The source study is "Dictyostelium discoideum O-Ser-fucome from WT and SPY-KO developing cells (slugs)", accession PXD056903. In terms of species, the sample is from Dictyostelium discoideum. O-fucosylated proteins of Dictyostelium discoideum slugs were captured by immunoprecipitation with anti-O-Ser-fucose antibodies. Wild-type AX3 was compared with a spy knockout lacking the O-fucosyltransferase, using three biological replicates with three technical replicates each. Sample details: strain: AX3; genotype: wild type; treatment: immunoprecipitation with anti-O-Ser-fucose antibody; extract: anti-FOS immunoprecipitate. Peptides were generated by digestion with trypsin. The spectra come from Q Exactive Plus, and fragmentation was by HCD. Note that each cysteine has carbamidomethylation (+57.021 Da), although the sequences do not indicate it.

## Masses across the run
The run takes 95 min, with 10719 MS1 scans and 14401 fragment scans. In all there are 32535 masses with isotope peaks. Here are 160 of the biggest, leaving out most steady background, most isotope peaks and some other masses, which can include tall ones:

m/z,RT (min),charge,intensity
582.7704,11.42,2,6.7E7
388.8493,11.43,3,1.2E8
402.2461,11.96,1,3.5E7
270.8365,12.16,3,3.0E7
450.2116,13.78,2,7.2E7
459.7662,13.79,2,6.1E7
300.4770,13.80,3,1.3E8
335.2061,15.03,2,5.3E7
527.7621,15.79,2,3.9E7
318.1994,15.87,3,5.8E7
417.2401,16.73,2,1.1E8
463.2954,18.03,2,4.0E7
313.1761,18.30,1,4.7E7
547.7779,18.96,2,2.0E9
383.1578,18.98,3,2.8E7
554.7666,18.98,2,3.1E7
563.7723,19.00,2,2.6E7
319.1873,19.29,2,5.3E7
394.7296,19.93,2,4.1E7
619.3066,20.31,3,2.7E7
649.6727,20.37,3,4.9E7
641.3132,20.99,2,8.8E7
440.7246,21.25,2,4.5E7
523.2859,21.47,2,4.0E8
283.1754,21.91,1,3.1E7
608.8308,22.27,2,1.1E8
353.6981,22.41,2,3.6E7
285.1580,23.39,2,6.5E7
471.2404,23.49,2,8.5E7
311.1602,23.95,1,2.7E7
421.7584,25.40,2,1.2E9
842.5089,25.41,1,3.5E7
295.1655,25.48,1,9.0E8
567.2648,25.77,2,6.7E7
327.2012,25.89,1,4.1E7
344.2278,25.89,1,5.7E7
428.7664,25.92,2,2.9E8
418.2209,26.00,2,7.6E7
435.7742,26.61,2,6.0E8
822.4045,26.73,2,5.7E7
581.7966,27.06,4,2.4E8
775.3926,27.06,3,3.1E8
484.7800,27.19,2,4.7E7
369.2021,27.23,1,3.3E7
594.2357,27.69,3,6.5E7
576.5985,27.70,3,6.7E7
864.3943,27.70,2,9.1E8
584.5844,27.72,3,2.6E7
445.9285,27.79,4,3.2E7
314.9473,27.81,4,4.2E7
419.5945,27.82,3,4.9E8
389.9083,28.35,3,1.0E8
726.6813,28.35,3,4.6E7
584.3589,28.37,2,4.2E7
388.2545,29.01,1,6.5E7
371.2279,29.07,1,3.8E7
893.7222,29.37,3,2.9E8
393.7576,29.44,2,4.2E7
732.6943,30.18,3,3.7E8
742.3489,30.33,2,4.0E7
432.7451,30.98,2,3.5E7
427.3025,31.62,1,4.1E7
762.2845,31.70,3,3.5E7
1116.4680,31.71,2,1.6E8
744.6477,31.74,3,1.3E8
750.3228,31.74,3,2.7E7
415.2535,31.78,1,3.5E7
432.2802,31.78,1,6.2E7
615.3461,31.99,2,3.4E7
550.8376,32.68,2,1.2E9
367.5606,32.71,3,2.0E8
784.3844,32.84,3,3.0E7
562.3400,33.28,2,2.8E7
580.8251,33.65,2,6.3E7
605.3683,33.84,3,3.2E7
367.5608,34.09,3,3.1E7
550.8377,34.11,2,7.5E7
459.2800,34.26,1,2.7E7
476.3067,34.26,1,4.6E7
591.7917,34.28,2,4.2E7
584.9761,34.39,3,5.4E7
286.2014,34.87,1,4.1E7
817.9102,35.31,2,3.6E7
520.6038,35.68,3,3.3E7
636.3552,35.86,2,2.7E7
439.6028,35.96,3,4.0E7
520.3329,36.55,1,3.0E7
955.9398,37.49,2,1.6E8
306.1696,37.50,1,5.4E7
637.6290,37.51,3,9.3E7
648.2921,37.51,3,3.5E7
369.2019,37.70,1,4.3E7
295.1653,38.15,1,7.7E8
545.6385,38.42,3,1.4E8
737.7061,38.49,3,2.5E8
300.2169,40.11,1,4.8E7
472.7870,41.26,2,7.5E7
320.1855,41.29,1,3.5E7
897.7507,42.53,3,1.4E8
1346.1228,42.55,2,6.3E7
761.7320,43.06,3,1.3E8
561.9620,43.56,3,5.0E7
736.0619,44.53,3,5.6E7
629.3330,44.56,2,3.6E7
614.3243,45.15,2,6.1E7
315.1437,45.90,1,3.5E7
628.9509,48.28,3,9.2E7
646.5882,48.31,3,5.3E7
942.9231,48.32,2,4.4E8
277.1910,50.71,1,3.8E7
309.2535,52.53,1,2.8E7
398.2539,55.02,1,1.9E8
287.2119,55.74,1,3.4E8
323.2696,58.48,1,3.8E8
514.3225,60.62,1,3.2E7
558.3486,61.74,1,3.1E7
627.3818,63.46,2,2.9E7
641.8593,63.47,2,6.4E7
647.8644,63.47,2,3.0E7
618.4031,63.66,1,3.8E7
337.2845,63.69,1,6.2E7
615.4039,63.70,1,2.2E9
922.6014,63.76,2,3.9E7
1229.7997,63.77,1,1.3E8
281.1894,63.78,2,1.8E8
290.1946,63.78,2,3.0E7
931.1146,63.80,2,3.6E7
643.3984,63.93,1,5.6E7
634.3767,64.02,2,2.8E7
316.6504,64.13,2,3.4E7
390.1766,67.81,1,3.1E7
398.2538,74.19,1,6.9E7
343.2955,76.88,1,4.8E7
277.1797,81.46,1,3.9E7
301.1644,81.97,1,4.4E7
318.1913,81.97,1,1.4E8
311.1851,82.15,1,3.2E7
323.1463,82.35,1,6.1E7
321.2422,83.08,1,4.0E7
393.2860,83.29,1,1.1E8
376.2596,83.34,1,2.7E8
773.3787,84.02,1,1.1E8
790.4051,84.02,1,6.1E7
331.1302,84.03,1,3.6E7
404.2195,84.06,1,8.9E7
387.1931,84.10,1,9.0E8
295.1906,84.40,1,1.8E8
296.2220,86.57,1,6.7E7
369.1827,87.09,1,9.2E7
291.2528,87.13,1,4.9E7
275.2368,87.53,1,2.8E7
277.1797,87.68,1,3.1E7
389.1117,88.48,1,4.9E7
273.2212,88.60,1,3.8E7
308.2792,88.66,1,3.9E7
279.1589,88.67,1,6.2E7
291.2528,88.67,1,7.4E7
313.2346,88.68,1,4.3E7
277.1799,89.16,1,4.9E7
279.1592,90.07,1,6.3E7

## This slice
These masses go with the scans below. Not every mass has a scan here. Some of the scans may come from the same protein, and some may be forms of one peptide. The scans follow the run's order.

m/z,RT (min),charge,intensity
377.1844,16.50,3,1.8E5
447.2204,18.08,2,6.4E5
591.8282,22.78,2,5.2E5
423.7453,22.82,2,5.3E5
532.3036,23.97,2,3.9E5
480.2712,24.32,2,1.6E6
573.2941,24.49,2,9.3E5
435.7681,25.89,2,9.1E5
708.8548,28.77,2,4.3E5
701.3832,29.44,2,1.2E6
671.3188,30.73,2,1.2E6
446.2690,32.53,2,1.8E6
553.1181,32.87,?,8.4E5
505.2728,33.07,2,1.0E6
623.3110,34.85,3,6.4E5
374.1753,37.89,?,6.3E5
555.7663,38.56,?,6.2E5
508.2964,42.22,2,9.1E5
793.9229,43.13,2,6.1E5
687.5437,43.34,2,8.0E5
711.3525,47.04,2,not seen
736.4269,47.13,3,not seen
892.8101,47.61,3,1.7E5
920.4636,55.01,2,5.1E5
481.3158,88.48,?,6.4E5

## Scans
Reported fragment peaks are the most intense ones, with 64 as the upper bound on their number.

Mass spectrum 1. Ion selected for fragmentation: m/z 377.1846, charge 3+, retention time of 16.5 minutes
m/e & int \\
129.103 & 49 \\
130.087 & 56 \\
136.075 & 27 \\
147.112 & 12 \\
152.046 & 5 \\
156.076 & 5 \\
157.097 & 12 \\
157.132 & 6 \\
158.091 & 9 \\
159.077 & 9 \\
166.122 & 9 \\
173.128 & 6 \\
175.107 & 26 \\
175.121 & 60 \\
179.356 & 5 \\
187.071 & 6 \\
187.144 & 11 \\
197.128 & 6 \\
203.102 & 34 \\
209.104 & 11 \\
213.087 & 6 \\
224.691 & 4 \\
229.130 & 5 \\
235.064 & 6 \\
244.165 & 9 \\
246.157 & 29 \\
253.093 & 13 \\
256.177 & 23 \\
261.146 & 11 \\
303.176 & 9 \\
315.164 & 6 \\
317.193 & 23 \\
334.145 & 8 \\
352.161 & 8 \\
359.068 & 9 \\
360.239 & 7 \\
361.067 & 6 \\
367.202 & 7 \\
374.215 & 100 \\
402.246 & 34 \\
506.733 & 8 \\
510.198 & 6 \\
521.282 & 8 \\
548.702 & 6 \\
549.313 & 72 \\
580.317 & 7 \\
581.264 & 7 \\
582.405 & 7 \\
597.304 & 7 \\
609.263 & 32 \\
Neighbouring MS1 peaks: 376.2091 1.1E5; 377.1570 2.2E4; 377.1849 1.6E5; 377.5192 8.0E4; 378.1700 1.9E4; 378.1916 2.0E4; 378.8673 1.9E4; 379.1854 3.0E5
Peak identities:
| m/z | ion |
|---|---|
| 374.22 | y4 |
| 175.12 | y1 |
| 609.26 | b6 |
| 246.16 | y2 |
| 317.19 | y3 |
| 261.15 | y5^2 |
| 158.09 | y1-NH3 |
| 352.16 | b3 |
| 506.73 | y10-H2O^2 |
| 521.28 | y5 |
| 581.26 | a6 |
| 229.13 | y2-NH3 |
Plausible peptides:
* VDHAGEFGAAR: highly likely

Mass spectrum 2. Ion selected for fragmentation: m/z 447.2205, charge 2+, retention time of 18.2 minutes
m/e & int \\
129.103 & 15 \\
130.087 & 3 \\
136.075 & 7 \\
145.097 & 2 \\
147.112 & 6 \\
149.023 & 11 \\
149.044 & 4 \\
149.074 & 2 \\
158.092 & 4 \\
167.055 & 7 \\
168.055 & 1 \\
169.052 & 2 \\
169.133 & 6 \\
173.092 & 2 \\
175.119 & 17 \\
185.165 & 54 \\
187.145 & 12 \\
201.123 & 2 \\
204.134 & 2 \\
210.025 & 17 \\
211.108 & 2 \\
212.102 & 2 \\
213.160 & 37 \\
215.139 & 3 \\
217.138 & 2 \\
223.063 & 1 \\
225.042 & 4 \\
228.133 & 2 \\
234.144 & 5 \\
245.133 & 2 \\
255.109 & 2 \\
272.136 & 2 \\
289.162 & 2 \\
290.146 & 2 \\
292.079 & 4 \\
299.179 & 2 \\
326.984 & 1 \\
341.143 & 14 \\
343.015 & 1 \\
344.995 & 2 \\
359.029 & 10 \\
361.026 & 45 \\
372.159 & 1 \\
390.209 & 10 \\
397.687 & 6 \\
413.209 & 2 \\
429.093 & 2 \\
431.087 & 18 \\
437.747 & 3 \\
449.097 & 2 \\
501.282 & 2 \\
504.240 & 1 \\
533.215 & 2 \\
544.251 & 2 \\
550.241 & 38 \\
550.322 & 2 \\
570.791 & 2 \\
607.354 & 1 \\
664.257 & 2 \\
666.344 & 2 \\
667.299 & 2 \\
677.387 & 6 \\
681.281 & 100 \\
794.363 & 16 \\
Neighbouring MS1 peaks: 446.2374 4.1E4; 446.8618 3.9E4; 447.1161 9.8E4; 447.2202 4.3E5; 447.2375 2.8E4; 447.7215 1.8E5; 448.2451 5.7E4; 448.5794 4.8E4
Peak identities:
| m/z | ion |
|---|---|
| 681.28 | y5 |
| 185.17 | a2 |
| 550.24 | y4 |
| 213.16 | b2 |
| 175.12 | y1 |
| 794.36 | y6 |
| 341.14 | y5^2 |
| 390.21 | y3 |
| 397.69 | y6^2 |
| 292.08 | internal-MC |
| 158.09 | y1-NH3 |
| 533.22 | y4-NH3 |
| 272.14 | y2-NH3 |
| 217.14 | internal-LM-CO |
| 664.26 | y5-NH3 |
| 289.16 | y2 |
| 245.13 | internal-LM |
Plausible peptides:
* VLMCTNR: almost certain

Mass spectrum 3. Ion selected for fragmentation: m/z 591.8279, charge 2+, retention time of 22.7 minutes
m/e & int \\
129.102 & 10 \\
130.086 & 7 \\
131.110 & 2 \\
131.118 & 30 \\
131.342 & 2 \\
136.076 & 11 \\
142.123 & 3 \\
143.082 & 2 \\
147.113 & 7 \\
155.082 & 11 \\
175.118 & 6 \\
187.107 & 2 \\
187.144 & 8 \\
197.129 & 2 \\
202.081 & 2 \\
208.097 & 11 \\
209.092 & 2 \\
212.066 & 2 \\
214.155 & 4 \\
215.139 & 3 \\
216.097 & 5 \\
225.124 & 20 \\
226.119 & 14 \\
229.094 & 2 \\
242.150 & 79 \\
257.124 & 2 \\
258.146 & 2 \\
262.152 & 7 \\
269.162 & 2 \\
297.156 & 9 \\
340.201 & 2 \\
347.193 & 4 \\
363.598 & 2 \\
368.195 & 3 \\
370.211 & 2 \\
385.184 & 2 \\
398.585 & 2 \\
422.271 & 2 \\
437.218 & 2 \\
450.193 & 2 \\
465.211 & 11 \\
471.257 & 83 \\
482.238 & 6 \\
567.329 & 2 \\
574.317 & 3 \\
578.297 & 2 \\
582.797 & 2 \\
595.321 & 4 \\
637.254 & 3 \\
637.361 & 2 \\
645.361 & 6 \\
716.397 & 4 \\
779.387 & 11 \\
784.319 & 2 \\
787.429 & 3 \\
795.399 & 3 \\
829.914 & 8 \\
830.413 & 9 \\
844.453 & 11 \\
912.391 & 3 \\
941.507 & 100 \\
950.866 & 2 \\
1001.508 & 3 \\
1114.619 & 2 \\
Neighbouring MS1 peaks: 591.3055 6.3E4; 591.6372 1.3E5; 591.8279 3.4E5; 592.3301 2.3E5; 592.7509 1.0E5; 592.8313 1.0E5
Peak identities:
| m/z | ion |
|---|---|
| 941.51 | y10 |
| 471.26 | y10^2 |
| 242.15 | b2 |
| 225.12 | b2-NH3 |
| 226.12 | internal-QP |
| 844.45 | y9 |
| 155.08 | internal-PG |
| 129.10 | y1-H2O |
| 297.16 | internal-PGAA |
| 147.11 | y1 |
| 130.09 | y1-NH3 |
| 645.36 | y6 |
| 482.24 | internal-PGAAAN |
| 214.16 | a2 |
| 716.40 | y7 |
| 347.19 | y3 |
| 368.20 | internal-PGAAA |
| 787.43 | y8 |
| 574.32 | y5 |
| 258.15 | y2-H2O |
| 370.21 | internal-AANI |
| 257.12 | internal-AAN |
| 143.08 | internal-AA |
Plausible peptides:
* LQPGAAANIAEK: almost certain

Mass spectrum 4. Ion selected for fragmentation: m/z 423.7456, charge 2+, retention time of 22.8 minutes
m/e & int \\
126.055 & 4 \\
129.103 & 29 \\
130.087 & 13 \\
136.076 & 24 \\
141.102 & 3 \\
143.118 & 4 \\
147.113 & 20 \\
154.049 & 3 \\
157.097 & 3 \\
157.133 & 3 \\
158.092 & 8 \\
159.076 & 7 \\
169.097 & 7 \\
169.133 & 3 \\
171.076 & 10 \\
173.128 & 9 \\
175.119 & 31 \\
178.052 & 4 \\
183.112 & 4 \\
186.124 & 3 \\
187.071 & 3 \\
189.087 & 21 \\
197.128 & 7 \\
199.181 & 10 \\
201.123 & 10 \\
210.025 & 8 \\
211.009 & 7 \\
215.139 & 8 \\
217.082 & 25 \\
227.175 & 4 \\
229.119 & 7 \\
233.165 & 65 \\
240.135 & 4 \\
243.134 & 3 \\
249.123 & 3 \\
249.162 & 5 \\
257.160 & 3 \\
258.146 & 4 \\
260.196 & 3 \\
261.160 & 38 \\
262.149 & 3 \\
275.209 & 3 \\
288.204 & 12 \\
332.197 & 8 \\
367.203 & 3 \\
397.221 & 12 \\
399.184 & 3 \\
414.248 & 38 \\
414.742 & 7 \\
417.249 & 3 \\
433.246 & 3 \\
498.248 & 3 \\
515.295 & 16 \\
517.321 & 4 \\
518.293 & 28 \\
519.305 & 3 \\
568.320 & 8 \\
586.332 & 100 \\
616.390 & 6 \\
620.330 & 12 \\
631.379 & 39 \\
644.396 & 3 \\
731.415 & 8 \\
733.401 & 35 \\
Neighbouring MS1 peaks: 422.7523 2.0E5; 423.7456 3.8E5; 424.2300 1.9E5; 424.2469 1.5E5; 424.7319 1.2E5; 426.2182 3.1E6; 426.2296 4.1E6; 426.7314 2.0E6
Peak identities:
| m/z | ion |
|---|---|
| 586.33 | y6 |
| 233.17 | a2 |
| 414.25 | y4 |
| 261.16 | b2 |
| 733.40 | y7 |
| 175.12 | y1 |
| 515.30 | y5 |
| 397.22 | y4-NH3 |
| 568.32 | y6-H2O |
| 332.20 | b3 |
| 158.09 | y1-NH3 |
| 414.74 | precursor-H2O^2 |
| 169.10 | internal-PA |
| 240.14 | internal-PAA |
| 141.10 | internal-PA-CO |
| 433.25 | b4 |
| 367.20 | y7^2 |
Plausible peptides:
* IFATPAAR: almost certain

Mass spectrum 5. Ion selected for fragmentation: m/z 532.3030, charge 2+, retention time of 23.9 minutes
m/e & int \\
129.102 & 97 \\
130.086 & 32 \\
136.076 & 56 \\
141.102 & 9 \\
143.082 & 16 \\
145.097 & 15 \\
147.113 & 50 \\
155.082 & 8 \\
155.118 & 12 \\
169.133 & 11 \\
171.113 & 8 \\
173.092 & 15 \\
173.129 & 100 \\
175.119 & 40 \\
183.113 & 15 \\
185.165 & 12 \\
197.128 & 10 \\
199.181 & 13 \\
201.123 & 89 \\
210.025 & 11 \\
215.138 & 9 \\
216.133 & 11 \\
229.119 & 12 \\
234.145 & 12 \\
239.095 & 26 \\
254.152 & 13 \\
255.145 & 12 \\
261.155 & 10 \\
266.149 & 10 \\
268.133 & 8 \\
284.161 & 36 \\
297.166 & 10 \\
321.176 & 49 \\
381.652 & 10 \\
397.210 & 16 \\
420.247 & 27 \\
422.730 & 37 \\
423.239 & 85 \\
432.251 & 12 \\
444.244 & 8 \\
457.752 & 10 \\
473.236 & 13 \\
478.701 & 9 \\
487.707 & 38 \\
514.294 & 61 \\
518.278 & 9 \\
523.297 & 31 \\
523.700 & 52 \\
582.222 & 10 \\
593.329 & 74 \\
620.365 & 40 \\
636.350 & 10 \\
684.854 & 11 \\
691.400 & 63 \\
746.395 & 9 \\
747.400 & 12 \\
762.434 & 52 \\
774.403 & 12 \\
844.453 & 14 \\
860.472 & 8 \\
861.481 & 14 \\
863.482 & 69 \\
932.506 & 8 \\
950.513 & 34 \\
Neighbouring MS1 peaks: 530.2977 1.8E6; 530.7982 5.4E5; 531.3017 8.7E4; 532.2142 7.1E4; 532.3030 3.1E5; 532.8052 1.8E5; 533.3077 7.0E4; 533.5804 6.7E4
Peak identities:
| m/z | ion |
|---|---|
| 173.13 | a2 |
| 129.10 | y1-H2O |
| 201.12 | b2 |
| 423.24 | y9-H2O^2 |
| 863.48 | y9 |
| 691.40 | y7 |
| 762.43 | y8 |
| 147.11 | y1 |
| 321.18 | y3 |
| 620.37 | y6 |
| 284.16 | b3-H2O |
| 950.51 | y10 |
| 130.09 | y1-NH3 |
| 523.30 | precursor-H2O^2 |
| 420.25 | y4 |
| 143.08 | internal-AA |
| 145.10 | internal-TA-CO |
| 183.11 | b2-H2O |
| 173.09 | internal-TA |
| 234.15 | y2 |
| 432.25 | y9^2 |
| 216.13 | y2-H2O |
| 932.51 | y10-H2O |
| 444.24 | b5 |
| 155.08 | internal-TA-H2O |
Plausible peptides:
* LSTAASIVSSK: almost certain

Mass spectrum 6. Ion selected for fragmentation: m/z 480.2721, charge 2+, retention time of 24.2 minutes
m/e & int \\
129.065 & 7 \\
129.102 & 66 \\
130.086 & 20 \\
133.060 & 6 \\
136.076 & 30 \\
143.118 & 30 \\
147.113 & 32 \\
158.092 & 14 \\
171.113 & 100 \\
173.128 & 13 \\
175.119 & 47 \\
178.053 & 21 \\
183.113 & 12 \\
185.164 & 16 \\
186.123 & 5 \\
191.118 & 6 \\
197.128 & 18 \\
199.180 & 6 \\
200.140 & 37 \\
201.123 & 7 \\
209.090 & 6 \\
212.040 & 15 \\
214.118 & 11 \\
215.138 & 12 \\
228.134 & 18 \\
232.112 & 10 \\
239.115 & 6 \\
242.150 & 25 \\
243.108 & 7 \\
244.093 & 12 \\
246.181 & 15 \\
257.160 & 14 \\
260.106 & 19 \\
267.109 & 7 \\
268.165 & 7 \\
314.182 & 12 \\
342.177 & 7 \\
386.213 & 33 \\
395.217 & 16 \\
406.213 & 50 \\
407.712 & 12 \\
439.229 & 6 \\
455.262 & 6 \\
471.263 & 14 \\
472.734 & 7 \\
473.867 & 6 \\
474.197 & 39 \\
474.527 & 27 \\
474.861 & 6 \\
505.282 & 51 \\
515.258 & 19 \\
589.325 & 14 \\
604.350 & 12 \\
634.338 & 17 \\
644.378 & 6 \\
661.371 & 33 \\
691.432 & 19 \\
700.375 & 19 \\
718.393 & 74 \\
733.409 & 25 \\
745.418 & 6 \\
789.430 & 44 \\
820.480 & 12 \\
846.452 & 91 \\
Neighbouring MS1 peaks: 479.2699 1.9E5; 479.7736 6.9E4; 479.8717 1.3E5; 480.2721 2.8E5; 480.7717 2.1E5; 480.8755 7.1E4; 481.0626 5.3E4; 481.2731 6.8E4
Peak identities:
| m/z | ion |
|---|---|
| 171.11 | b2 |
| 846.45 | y9 |
| 718.39 | y7 |
| 129.10 | y1-H2O |
| 505.28 | y4 |
| 406.21 | y3 |
| 789.43 | y8 |
| 661.37 | y6 |
| 147.11 | y1 |
| 143.12 | a2 |
| 242.15 | b3 |
| 130.09 | y1-NH3 |
| 260.11 | internal-VC |
| 395.22 | y8^2 |
| 246.18 | y2 |
| 471.26 | precursor-H2O^2 |
| 604.35 | y5 |
| 214.12 | internal-GGV |
| 232.11 | internal-VC-CO |
| 243.11 | internal-GAGG |
| 129.07 | internal-GA |
| 455.26 | b6 |
Plausible peptides:
* LGAGGVVCVK: almost certain

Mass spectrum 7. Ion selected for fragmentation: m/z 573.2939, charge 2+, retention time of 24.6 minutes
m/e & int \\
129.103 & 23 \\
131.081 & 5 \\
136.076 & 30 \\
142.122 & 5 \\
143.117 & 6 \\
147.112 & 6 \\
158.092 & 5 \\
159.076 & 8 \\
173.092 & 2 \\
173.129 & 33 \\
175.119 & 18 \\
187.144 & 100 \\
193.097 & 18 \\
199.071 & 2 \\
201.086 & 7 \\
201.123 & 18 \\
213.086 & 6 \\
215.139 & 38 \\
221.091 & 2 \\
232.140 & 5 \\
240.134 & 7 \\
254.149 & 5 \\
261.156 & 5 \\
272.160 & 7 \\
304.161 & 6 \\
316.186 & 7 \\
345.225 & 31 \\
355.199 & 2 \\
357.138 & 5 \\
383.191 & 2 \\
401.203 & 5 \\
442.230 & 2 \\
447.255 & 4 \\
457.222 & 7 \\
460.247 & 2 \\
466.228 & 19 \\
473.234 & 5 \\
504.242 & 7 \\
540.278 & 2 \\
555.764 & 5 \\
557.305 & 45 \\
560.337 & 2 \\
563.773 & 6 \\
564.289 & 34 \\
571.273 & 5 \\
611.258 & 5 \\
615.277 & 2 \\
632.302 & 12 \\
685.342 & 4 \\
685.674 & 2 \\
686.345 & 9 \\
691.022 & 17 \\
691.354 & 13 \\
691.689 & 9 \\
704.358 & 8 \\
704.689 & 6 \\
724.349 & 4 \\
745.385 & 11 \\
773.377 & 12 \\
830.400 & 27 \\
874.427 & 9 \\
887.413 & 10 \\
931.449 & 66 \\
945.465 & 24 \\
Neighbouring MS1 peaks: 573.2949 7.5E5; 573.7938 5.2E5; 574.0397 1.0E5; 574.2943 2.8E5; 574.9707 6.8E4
Peak identities:
| m/z | ion |
|---|---|
| 564.29 | precursor-H2O^2 |
| 173.13 | a2 |
| 945.47 | y8 |
| 201.12 | b2 |
| 175.12 | y1 |
| 632.30 | y5 |
| 745.39 | y6 |
| 874.43 | y7 |
| 504.24 | y4 |
| 272.16 | b3 |
| 304.16 | y2 |
| 473.23 | y8^2 |
| 158.09 | y1-NH3 |
| 254.15 | b3-H2O |
| 401.20 | b4 |
| 615.28 | y5-NH3 |
| 383.19 | b4-H2O |
| 442.23 | internal-AEIQ |
Plausible peptides:
* SLAEIQAEER: almost certain

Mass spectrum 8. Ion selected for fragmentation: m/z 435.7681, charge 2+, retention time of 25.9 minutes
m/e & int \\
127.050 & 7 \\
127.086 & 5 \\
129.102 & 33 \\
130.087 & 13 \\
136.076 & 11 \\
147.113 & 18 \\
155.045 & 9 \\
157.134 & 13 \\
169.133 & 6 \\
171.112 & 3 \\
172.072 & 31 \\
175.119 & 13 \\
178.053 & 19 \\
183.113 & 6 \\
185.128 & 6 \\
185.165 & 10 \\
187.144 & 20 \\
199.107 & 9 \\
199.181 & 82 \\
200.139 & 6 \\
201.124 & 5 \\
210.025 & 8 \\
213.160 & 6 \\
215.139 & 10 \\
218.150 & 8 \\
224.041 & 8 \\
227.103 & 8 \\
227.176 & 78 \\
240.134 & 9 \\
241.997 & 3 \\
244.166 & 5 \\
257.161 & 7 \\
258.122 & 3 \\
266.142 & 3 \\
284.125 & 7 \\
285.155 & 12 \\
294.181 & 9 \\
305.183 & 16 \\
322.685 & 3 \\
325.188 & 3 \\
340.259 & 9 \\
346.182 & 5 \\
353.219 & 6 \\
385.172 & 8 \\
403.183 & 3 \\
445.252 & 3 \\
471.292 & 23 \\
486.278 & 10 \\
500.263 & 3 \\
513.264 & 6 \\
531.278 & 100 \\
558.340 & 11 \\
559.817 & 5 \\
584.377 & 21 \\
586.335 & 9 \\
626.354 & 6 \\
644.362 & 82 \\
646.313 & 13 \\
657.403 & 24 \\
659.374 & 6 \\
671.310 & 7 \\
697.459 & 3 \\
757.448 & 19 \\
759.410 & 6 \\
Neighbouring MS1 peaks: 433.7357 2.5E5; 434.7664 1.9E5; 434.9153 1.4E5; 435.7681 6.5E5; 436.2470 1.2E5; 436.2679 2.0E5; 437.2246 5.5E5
Peak identities:
| m/z | ion |
|---|---|
| 531.28 | y5 |
| 199.18 | a2 |
| 644.36 | y6 |
| 227.18 | b2 |
| 129.10 | y1-H2O |
| 757.45 | y7 |
| 147.11 | y1 |
| 305.18 | y3 |
| 130.09 | y1-NH3 |
| 199.11 | internal-PE-CO |
| 340.26 | b3 |
| 227.10 | internal-PE |
| 385.17 | internal-PEGT |
| 284.13 | internal-PEG |
| 513.26 | y5-H2O |
| 626.35 | y6-H2O |
| 266.14 | y5^2 |
| 322.69 | y6^2 |
Plausible peptides:
* ILIPEGTK: more likely than not
Looks chimeric with: GNILGPVAK [z=2] - b2 172.07, y2 218.15, b3 285.16, y5 471.29, y6 584.38, y7 697.46

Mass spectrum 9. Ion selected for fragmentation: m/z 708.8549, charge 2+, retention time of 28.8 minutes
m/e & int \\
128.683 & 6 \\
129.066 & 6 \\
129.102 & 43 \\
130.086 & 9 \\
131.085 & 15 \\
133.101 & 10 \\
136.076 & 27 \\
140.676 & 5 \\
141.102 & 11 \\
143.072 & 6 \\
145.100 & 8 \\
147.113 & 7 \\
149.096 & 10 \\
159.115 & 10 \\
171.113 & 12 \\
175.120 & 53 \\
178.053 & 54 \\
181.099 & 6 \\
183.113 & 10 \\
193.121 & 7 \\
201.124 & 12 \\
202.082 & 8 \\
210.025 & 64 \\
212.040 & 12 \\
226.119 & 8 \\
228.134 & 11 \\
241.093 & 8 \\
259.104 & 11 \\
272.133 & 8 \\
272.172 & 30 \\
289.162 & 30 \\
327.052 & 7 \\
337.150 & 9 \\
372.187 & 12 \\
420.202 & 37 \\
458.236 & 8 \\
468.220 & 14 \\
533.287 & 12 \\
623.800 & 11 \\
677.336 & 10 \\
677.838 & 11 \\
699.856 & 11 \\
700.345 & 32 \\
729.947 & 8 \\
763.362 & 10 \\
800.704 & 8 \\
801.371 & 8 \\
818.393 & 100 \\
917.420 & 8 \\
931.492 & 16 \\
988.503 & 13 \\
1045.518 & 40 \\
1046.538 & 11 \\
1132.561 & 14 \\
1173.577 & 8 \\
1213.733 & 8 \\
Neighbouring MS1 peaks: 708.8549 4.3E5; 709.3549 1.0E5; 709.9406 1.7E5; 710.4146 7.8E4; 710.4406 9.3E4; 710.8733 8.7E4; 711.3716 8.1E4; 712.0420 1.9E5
Peak identities:
| m/z | ion |
|---|---|
| 818.39 | y7 |
| 175.12 | y1 |
| 1045.52 | y10 |
| 420.20 | y3 |
| 700.35 | precursor-NH3^2 |
| 289.16 | y2 |
| 1132.56 | y11 |
| 468.22 | b7-H2O |
| 988.50 | y9 |
| 372.19 | b5 |
| 171.11 | b2 |
| 533.29 | y4 |
| 259.10 | internal-GGGS |
| 228.13 | b3 |
| 623.80 | y13^2 |
| 699.86 | precursor-H2O^2 |
| 801.37 | y7-NH3 |
| 272.13 | y2-NH3 |
| 202.08 | internal-GGS |
Plausible peptides:
* LGGGSGGLGNNIMNR: almost certain

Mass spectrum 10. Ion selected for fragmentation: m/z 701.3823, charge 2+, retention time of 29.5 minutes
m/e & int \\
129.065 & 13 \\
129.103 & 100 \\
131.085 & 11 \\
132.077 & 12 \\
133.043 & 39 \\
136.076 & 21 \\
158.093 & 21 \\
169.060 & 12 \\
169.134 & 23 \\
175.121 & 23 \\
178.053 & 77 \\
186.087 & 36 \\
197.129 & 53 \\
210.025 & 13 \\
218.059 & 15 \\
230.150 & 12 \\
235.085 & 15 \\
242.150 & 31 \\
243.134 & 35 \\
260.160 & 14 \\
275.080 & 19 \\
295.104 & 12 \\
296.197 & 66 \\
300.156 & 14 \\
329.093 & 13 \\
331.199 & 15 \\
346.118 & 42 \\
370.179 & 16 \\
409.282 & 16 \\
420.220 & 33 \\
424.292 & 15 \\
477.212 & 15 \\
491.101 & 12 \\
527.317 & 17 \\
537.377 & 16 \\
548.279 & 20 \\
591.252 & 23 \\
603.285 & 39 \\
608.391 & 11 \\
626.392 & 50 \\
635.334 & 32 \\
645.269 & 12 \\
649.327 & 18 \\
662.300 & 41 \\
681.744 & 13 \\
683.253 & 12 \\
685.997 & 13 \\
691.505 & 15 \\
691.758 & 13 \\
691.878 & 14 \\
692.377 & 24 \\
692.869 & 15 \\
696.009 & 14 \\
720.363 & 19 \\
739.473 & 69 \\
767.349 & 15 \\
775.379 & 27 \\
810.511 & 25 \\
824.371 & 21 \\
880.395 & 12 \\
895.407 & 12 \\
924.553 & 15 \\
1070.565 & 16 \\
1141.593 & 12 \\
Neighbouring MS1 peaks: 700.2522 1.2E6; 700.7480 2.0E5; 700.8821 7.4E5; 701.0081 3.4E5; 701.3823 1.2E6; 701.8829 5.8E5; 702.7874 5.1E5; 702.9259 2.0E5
Peak identities:
| m/z | ion |
|---|---|
| 739.47 | b7 |
| 296.20 | internal-PVV |
| 626.39 | b6 |
| 346.12 | internal-ANC |
| 662.30 | y6 |
| 133.04 | immonium C(cam) |
| 243.13 | y2-NH3 |
| 635.33 | b12^2 |
| 242.15 | y2-H2O |
| 775.38 | y7 |
| 810.51 | b8 |
| 692.38 | precursor-NH3^2 |
| 591.25 | y5 |
| 527.32 | b5 |
| 409.28 | internal-PVVI |
| 1070.57 | y10 |
| 477.21 | y4 |
| 331.20 | b3 |
| 424.29 | internal-KPVV |
| 924.55 | b9 |
| 260.16 | y2 |
| 691.88 | precursor-H2O^2 |
| 300.16 | y3-NH3 |
| 645.27 | y6-NH3 |
| 1141.59 | b11 |
Plausible peptides:
* TTKPVVIANCGQL at M+1: almost certain

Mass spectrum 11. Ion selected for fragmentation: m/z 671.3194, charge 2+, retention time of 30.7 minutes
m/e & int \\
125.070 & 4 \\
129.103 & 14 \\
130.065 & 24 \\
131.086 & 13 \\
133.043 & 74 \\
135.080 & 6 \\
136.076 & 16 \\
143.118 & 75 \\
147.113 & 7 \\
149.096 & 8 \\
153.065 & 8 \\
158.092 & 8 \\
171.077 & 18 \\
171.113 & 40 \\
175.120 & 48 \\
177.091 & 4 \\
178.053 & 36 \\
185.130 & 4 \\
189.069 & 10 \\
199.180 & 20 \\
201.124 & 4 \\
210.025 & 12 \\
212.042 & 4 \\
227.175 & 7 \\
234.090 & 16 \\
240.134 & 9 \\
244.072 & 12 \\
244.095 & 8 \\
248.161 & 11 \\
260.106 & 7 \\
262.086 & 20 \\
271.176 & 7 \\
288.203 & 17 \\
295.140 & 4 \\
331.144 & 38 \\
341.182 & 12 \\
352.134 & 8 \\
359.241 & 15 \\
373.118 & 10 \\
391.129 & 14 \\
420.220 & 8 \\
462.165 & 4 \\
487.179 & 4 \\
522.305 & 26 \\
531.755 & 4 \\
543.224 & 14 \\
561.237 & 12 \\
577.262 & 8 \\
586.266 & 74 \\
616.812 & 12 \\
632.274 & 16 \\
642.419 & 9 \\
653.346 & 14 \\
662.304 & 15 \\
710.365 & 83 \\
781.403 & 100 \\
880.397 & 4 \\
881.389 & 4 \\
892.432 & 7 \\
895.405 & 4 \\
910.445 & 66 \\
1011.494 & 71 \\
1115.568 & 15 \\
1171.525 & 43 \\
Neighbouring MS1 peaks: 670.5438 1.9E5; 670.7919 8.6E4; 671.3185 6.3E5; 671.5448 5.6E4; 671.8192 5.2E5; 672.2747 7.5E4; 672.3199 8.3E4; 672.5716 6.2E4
Peak identities:
| m/z | ion |
|---|---|
| 781.40 | y7 |
| 710.37 | y6 |
| 143.12 | a2 |
| 133.04 | immonium C(cam) |
| 586.27 | y10^2 |
| 1011.49 | y9 |
| 910.45 | y8 |
| 175.12 | y1 |
| 1171.53 | y10 |
| 171.11 | b2 |
| 331.14 | b3 |
| 522.31 | y4 |
| 262.09 | internal-CT |
| 288.20 | y2 |
| 234.09 | internal-CT-CO |
| 136.08 | immonium Y |
| 632.27 | b6 |
| 359.24 | y3 |
| 543.22 | b5-H2O |
| 391.13 | internal-CTE |
| 653.35 | y5 |
| 561.24 | b5 |
| 373.12 | internal-CTE-H2O |
| 189.07 | internal-GM |
| 577.26 | y10-H2O^2 |
| 158.09 | y1-NH3 |
| 352.13 | internal-GMY |
| 271.18 | y2-NH3 |
| 892.43 | y8-H2O |
| 260.11 | internal-VC |
| 185.13 | internal-AL |
| 462.17 | internal-CTEA |
Plausible peptides:
* AVCTEAGMYALR: almost certain

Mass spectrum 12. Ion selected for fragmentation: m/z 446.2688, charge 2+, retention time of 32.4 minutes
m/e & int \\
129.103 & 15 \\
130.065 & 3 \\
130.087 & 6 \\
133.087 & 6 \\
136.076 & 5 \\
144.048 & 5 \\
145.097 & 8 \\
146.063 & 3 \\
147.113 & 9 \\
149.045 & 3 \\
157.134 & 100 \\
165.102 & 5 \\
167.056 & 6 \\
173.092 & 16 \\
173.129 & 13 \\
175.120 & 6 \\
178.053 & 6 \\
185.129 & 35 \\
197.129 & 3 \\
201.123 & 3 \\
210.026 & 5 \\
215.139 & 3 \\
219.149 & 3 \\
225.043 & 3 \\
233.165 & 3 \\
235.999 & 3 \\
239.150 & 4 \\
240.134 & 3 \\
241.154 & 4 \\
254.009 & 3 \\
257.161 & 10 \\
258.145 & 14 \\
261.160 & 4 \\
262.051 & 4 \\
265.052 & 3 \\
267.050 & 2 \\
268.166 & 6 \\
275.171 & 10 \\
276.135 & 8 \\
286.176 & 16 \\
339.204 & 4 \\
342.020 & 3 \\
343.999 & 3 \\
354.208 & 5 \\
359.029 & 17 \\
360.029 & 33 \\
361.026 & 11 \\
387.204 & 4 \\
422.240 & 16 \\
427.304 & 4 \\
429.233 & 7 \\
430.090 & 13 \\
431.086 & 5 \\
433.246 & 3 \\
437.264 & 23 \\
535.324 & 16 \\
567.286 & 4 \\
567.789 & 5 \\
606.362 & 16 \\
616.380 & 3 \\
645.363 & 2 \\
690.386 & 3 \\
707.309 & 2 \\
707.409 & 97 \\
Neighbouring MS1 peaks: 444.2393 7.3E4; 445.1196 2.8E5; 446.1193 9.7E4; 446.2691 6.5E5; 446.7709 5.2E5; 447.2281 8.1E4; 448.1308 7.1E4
Peak identities:
| m/z | ion |
|---|---|
| 157.13 | a2 |
| 707.41 | y6 |
| 185.13 | b2 |
| 437.26 | precursor-H2O^2 |
| 286.18 | b3 |
| 422.24 | y3 |
| 173.09 | internal-TA |
| 606.36 | y5 |
| 535.32 | y4 |
| 129.10 | y1-H2O |
| 258.15 | y2-NH3 |
| 275.17 | y2 |
| 257.16 | y2-H2O |
| 147.11 | y1 |
| 145.10 | internal-TA-CO |
| 276.14 | internal-FQ |
| 268.17 | y4^2 |
| 130.09 | y1-NH3 |
| 354.21 | y6^2 |
| 339.20 | b4-H2O |
| 261.16 | internal-LF |
| 233.17 | internal-LF-CO |
| 433.25 | internal-TALF |
| 215.14 | internal-IT |
| 197.13 | internal-IT-H2O |
| 690.39 | y6-NH3 |
Plausible peptides:
* AITALFQK: almost certain

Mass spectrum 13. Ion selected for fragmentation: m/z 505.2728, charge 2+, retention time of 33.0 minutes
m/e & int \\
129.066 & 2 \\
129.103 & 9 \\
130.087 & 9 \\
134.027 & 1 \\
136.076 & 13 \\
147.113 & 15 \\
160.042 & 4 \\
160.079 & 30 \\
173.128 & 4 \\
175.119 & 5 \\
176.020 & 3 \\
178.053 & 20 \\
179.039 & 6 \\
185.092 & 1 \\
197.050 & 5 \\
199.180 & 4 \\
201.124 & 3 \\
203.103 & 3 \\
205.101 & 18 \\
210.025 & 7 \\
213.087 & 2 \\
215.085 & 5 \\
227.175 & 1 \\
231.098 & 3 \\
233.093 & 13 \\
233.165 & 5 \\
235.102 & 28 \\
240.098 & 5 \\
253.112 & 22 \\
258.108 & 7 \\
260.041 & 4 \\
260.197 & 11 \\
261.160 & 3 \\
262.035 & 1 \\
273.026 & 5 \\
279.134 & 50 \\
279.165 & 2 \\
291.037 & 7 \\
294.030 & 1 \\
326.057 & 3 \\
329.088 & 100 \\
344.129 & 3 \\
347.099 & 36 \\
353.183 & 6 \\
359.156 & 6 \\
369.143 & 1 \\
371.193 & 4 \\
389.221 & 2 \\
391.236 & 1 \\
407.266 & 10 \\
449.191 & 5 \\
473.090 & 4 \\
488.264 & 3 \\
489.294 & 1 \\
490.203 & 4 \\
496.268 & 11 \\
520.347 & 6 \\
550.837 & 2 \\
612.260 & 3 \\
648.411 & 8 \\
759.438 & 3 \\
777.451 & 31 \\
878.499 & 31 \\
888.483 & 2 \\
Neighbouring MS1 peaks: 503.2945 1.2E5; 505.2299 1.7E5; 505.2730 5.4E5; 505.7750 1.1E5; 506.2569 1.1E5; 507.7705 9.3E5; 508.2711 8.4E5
Peak identities:
| m/z | ion |
|---|---|
| 878.50 | y7 |
| 777.45 | y6 |
| 205.10 | a2 |
| 147.11 | y1 |
| 233.09 | b2 |
| 260.20 | y2 |
| 496.27 | precursor-H2O^2 |
| 407.27 | y3 |
| 129.10 | y1-H2O |
| 130.09 | y1-NH3 |
| 648.41 | y5 |
| 359.16 | internal-TEQ |
| 520.35 | y4 |
| 353.18 | internal-EQL-H2O |
| 215.09 | b2-H2O |
| 371.19 | internal-EQL |
| 344.13 | b3-H2O |
| 759.44 | y6-H2O |
| 389.22 | internal-QLF |
Plausible peptides:
* MTEQLFLK: almost certain

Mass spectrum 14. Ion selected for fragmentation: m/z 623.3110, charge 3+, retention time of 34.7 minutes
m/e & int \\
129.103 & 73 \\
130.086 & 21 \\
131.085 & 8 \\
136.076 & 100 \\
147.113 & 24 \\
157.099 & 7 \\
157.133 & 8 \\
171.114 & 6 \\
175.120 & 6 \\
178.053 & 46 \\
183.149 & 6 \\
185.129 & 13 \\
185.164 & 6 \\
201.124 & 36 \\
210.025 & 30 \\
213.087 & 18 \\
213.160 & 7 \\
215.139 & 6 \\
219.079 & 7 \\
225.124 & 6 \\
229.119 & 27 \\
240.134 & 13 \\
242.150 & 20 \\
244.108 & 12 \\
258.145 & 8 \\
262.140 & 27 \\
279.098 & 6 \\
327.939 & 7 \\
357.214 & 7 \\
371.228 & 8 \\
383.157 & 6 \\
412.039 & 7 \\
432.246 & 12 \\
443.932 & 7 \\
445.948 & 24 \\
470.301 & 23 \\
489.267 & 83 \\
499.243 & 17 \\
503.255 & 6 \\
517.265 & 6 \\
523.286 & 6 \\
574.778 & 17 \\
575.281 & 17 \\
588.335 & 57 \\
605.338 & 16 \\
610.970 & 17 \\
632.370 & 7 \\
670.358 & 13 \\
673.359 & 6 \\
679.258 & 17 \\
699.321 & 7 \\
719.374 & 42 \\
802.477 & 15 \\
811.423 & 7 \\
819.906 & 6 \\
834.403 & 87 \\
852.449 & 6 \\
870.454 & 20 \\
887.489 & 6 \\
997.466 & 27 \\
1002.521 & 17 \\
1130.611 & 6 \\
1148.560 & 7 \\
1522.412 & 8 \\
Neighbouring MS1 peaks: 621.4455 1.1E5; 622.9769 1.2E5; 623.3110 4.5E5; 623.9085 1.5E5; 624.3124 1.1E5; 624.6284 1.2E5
Peak identities:
| m/z | ion |
|---|---|
| 136.08 | immonium Y |
| 834.40 | y8 |
| 489.27 | y5 |
| 129.10 | y1-H2O |
| 588.34 | y6 |
| 719.37 | y7 |
| 201.12 | a2 |
| 997.47 | y9 |
| 262.14 | y2 |
| 229.12 | b2 |
| 147.11 | y1 |
| 470.30 | b4 |
| 130.09 | y1-NH3 |
| 870.45 | b8 |
| 213.09 | internal-PD |
| 575.28 | b10^2 isotope |
| 679.26 | internal-PDSTYD |
| 574.78 | b10^2 |
| 240.13 | internal-EK-H2O |
| 432.25 | y4 |
| 371.23 | internal-EKI |
| 258.15 | internal-EK |
| 357.21 | b3 |
| 699.32 | y13^2 |
| 517.27 | b9^2 |
| 171.11 | internal-GL |
| 852.45 | b8-H2O |
| 279.10 | internal-YD |
| 819.91 | y15^2 |
Plausible peptides:
* VEKIPDSTYDMVGGLDK at M+1: almost certain

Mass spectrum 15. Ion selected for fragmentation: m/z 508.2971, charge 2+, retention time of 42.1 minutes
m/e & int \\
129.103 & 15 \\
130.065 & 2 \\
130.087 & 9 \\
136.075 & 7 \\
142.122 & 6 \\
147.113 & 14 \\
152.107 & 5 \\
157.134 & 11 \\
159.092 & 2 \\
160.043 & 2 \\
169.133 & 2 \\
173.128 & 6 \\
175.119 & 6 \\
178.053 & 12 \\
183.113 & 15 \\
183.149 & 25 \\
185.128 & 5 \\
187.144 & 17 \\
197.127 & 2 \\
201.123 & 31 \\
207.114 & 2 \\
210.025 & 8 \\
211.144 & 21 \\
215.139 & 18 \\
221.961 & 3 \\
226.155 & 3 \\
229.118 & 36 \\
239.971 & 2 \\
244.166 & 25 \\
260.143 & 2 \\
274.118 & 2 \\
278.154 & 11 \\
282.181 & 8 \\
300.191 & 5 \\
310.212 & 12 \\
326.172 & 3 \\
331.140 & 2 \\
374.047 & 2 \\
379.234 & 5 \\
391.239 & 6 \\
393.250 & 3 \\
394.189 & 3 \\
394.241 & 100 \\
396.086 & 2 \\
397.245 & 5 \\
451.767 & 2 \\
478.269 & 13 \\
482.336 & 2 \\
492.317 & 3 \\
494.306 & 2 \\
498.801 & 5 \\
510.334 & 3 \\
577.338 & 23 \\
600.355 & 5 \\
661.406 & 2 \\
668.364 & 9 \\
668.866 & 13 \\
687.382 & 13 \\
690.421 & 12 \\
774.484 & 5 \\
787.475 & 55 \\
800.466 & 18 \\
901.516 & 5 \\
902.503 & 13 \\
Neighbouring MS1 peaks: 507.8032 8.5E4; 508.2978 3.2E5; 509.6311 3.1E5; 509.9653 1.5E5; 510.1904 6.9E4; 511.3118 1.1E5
Peak identities:
| m/z | ion |
|---|---|
| 394.24 | y7^2 |
| 787.48 | y7 |
| 229.12 | b2 |
| 201.12 | a2 |
| 183.15 | internal-PL-CO |
| 577.34 | y5 |
| 211.14 | internal-PL |
| 129.10 | y1-H2O |
| 147.11 | y1 |
| 478.27 | y4 |
| 902.50 | y8 |
| 690.42 | y6 |
| 310.21 | internal-PLV |
| 278.15 | y2 |
| 130.09 | y1-NH3 |
| 282.18 | internal-LVS-H2O |
| 391.24 | y3 |
| 397.25 | internal-PLVS |
| 300.19 | internal-LVS |
| 326.17 | b3 |
| 260.14 | y2-H2O |
Plausible peptides:
* IDPLVSLMK: almost certain

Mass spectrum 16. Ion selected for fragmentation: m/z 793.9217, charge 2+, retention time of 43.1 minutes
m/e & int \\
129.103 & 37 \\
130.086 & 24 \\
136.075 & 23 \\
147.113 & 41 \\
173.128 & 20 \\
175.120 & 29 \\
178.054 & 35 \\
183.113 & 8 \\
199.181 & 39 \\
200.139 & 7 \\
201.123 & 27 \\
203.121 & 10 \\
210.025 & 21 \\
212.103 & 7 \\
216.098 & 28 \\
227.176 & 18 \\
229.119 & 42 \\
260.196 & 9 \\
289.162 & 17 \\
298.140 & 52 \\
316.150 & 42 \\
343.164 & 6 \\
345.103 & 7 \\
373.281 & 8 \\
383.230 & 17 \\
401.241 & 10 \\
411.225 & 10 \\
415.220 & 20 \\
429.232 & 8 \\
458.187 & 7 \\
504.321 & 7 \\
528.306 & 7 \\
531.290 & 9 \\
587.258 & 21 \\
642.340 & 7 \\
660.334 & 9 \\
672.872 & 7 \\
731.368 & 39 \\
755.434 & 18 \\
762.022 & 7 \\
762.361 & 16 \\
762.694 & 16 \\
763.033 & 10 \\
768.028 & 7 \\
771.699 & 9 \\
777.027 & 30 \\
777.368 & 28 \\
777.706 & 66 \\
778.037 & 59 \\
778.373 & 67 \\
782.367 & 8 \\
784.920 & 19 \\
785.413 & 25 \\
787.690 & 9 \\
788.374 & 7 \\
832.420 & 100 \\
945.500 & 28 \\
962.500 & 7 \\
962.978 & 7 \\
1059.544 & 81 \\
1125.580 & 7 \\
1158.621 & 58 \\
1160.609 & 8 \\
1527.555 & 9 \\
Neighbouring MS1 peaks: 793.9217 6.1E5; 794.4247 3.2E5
Peak identities:
| m/z | ion |
|---|---|
| 832.42 | y7 |
| 1059.54 | y9 |
| 1158.62 | y10 |
| 298.14 | b3-H2O |
| 316.15 | b3 |
| 229.12 | b2 |
| 731.37 | y6 |
| 175.12 | y1 |
| 945.50 | y8 |
| 201.12 | a2 |
| 785.41 | precursor-NH3^2 |
| 415.22 | internal-DSIV |
| 784.92 | precursor-H2O^2 |
| 755.43 | b7 |
| 289.16 | y2 |
| 401.24 | a4 |
| 411.23 | b4-H2O |
| 660.33 | y5 |
| 531.29 | y4 |
| 429.23 | b4 |
| 642.34 | b6 |
| 528.31 | b5 |
Plausible peptides:
* IDSIVNLTAEELNR: almost certain

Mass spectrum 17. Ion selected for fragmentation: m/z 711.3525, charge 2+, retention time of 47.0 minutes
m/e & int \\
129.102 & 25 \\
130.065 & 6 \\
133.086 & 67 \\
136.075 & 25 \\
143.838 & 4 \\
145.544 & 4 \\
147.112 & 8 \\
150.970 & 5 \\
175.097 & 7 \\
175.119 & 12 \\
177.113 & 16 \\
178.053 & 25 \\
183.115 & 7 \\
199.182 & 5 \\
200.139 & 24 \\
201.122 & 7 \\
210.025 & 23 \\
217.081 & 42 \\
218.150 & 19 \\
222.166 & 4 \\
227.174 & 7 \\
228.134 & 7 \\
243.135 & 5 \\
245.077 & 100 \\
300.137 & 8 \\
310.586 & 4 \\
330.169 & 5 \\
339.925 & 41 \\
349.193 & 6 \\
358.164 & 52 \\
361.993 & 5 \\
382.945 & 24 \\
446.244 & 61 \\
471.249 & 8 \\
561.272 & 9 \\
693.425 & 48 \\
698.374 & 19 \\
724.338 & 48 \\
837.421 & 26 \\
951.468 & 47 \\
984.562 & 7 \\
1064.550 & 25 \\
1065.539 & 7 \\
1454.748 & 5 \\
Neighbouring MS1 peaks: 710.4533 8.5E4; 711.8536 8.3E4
Peak identities:
| m/z | ion |
|---|---|
| 245.08 | b2 |
| 446.24 | y4 |
| 358.16 | b3 |
| 724.34 | y6 |
| 951.47 | y8 |
| 217.08 | a2 |
| 837.42 | y7 |
| 136.08 | immonium Y |
| 1064.55 | y9 |
| 129.10 | y1-H2O |
| 200.14 | y2-H2O |
| 218.15 | y2 |
| 698.37 | b6 |
| 561.27 | y5 |
| 471.25 | b4 |
| 300.14 | internal-PMA |
| 147.11 | y1 |
| 227.17 | internal-LL |
| 228.13 | internal-LN |
| 201.12 | y2-NH3 |
| 349.19 | y3 |
| 330.17 | a3 |
| 199.18 | internal-LL-CO |
| 243.14 | internal-EL |
Plausible peptides:
* DELLNLYDPMAK: almost certain

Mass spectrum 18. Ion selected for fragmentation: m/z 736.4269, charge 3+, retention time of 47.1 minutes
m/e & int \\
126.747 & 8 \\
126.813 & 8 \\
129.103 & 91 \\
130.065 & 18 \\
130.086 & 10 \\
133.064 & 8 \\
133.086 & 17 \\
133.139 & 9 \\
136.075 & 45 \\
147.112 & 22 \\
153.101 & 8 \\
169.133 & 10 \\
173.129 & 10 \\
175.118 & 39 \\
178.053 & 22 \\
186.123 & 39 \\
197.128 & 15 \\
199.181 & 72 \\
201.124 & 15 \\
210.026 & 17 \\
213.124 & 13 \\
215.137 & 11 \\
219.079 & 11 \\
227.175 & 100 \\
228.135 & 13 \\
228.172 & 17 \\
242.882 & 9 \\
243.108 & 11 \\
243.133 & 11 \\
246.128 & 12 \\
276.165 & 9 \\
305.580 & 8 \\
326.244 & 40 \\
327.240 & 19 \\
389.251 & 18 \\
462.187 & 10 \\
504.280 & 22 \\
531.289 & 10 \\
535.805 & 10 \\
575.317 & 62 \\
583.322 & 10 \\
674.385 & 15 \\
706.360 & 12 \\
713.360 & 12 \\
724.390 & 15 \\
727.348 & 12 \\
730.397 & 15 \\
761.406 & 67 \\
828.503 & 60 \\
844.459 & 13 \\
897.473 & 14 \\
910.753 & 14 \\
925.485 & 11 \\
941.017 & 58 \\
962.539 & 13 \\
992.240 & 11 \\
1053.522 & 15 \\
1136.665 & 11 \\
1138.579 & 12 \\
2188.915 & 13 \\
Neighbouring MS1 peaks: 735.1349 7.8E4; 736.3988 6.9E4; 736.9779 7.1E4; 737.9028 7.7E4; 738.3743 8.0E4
Peak identities:
| m/z | ion |
|---|---|
| 227.18 | b2 |
| 129.10 | y1-H2O |
| 199.18 | a2 |
| 828.50 | y7 |
| 941.02 | y18^2 |
| 326.24 | b3 |
| 147.11 | y1 |
| 228.17 | y2-H2O |
| 1136.67 | b12 |
| 130.09 | y1-NH3 |
| 535.81 | y9^2 |
Plausible peptides:
* ILVPGGTSGIQINQPVCIIVK at M+1: highly likely

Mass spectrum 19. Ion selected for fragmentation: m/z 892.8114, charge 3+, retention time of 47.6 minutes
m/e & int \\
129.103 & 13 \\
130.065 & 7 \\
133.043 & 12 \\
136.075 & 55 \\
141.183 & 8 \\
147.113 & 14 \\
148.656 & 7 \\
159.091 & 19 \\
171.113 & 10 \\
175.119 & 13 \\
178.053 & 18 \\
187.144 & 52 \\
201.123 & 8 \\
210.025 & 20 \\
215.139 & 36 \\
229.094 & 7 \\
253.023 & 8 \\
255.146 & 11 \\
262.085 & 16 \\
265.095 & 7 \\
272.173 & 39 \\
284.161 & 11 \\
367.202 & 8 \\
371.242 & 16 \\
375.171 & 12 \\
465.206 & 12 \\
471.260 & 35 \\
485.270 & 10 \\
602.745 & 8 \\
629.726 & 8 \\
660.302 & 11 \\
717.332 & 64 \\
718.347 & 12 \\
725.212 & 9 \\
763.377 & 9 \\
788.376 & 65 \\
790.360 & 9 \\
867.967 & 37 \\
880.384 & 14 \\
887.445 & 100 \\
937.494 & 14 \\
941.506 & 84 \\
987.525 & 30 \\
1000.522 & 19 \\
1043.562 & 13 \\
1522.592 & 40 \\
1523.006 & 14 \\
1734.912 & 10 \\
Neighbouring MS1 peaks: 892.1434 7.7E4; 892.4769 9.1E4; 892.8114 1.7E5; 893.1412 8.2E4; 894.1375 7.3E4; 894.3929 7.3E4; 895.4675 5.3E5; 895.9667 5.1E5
Peak identities:
| m/z | ion |
|---|---|
| 941.51 | y10 |
| 136.08 | immonium Y |
| 187.14 | a2 |
| 215.14 | b2 |
| 471.26 | y10^2 |
| 147.11 | y1 |
| 937.49 | y18^2 |
| 129.10 | y1-H2O |
| 1043.56 | y20^2 |
| 375.17 | internal-LTC |
| 133.04 | immonium C(cam) |
| 485.27 | internal-DKLQ |
Plausible peptides:
* TLTCIIVAVYDDKLQPGAAANIAEK at M+2: about even

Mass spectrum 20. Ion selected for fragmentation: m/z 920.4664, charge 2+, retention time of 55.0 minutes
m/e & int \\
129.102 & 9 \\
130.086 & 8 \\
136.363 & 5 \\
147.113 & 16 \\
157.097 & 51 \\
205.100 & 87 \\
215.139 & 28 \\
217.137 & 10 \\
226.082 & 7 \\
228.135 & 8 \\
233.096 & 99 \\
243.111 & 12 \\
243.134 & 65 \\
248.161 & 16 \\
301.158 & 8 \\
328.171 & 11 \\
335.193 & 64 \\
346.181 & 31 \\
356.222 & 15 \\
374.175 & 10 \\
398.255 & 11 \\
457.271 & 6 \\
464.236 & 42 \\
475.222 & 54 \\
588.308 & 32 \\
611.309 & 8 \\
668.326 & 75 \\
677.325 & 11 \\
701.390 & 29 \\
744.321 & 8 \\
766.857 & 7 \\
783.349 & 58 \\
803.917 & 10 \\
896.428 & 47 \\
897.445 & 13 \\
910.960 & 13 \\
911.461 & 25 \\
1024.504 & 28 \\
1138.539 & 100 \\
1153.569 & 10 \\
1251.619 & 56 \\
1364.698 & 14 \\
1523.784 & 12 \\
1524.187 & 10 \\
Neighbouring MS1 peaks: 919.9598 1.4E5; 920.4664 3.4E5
Peak identities:
| m/z | ion |
|---|---|
| 1138.54 | y10 |
| 233.10 | b2 |
| 205.10 | a2 |
| 668.33 | y6 |
| 243.13 | internal-LE |
| 335.19 | y3 |
| 783.35 | y7 |
| 1251.62 | y11 |
| 475.22 | b4 |
| 896.43 | y8 |
| 464.24 | y4 |
| 588.31 | b5 |
| 346.18 | b3 |
| 701.39 | b6 |
| 215.14 | internal-LE-CO |
| 1024.50 | y9 |
| 911.46 | precursor-NH3^2 |
| 248.16 | y2 |
| 147.11 | y1 |
| 1364.70 | y12 |
| 910.96 | precursor-H2O^2 |
| 243.11 | internal-NQ |
| 328.17 | b3-H2O |
| 803.92 | y14^2 |
| 374.18 | internal-MLE |
| 129.10 | y1-H2O |
| 228.14 | internal-LN |
| 611.31 | y5 |
| 130.09 | y1-NH3 |
Plausible peptides:
* TMLELLNQLDGFESTK at M+1: almost certain

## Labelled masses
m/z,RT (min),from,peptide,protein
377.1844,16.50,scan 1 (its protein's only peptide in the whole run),VDHAGEFGAAR,coq7 (rests on one peptide)
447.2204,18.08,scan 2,VLMCTNR,psmC5
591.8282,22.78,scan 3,LQPGAAANIAEK,proB
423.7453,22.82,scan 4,IFATPAAR,pdhC
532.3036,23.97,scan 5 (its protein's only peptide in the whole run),LSTAASIVSSK,Arf GTPase activating protein (Q54TP9) (rests on one peptide)
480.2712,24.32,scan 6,LGAGGVVCVK,proB
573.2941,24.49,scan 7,SLAEIQAEER,GYF domain-containing protein (Q54WZ1)
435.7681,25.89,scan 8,ILIPEGTK (uncertain),"pdhC, if the peptide is right"
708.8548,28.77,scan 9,LGGGSGGLGNNIMNR,GYF domain-containing protein (Q54WZ1)
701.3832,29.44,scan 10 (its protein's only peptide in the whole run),TTKPVVIANCGQL at M+1,ppiA (rests on one peptide)
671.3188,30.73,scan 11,AVCTEAGMYALR,psmC5
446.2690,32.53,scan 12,AITALFQK,proB
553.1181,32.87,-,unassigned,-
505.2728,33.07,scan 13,MTEQLFLK,grpE
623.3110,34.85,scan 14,VEKIPDSTYDMVGGLDK at M+1,psmC5
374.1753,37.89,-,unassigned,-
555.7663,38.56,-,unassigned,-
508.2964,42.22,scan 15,IDPLVSLMK,psmC5
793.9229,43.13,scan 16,IDSIVNLTAEELNR,Uncharacterized protein (Q7KWW3)
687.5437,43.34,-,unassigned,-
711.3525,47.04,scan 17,DELLNLYDPMAK,GYF domain-containing protein (Q54WZ1)
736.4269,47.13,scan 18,ILVPGGTSGIQINQPVCIIVK at M+1,pdhC
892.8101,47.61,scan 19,TLTCIIVAVYDDKLQPGAAANIAEK at M+2 (uncertain),"proB, if the peptide is right"
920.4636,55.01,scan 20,TMLELLNQLDGFESTK at M+1,psmC5
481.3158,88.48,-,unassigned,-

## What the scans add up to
- Scans 2, 11, 14, 15 and 20: 5 peptides of 26S proteasome regulatory subunit 8 (psmC5, P34124). These scans cover residues 127-152, 269-284, 288-294 and 358-369 of its 403 residues.
- Scans 3, 6 and 12: 3 peptides of Profilin-2 (proB, P26200). These scans cover residues 43-50, 80-89 and 103-114 of its 124 residues. Scan 19 may belong here too.
- Scans 4 and 18: 2 peptides of Dihydrolipoyllysine-residue acetyltransferase component of pyruvate dehydrogenase complex, mitochondrial (pdhC, P36413). These scans cover residues 264-284 and 341-348 of its 635 residues. Scan 8 may belong here too.
- Scans 7, 9 and 17: 3 peptides of GYF domain-containing protein (DDB_G0279309, Q54WZ1). These scans cover residues 178-189, 226-240 and 853-862 of its 1208 residues.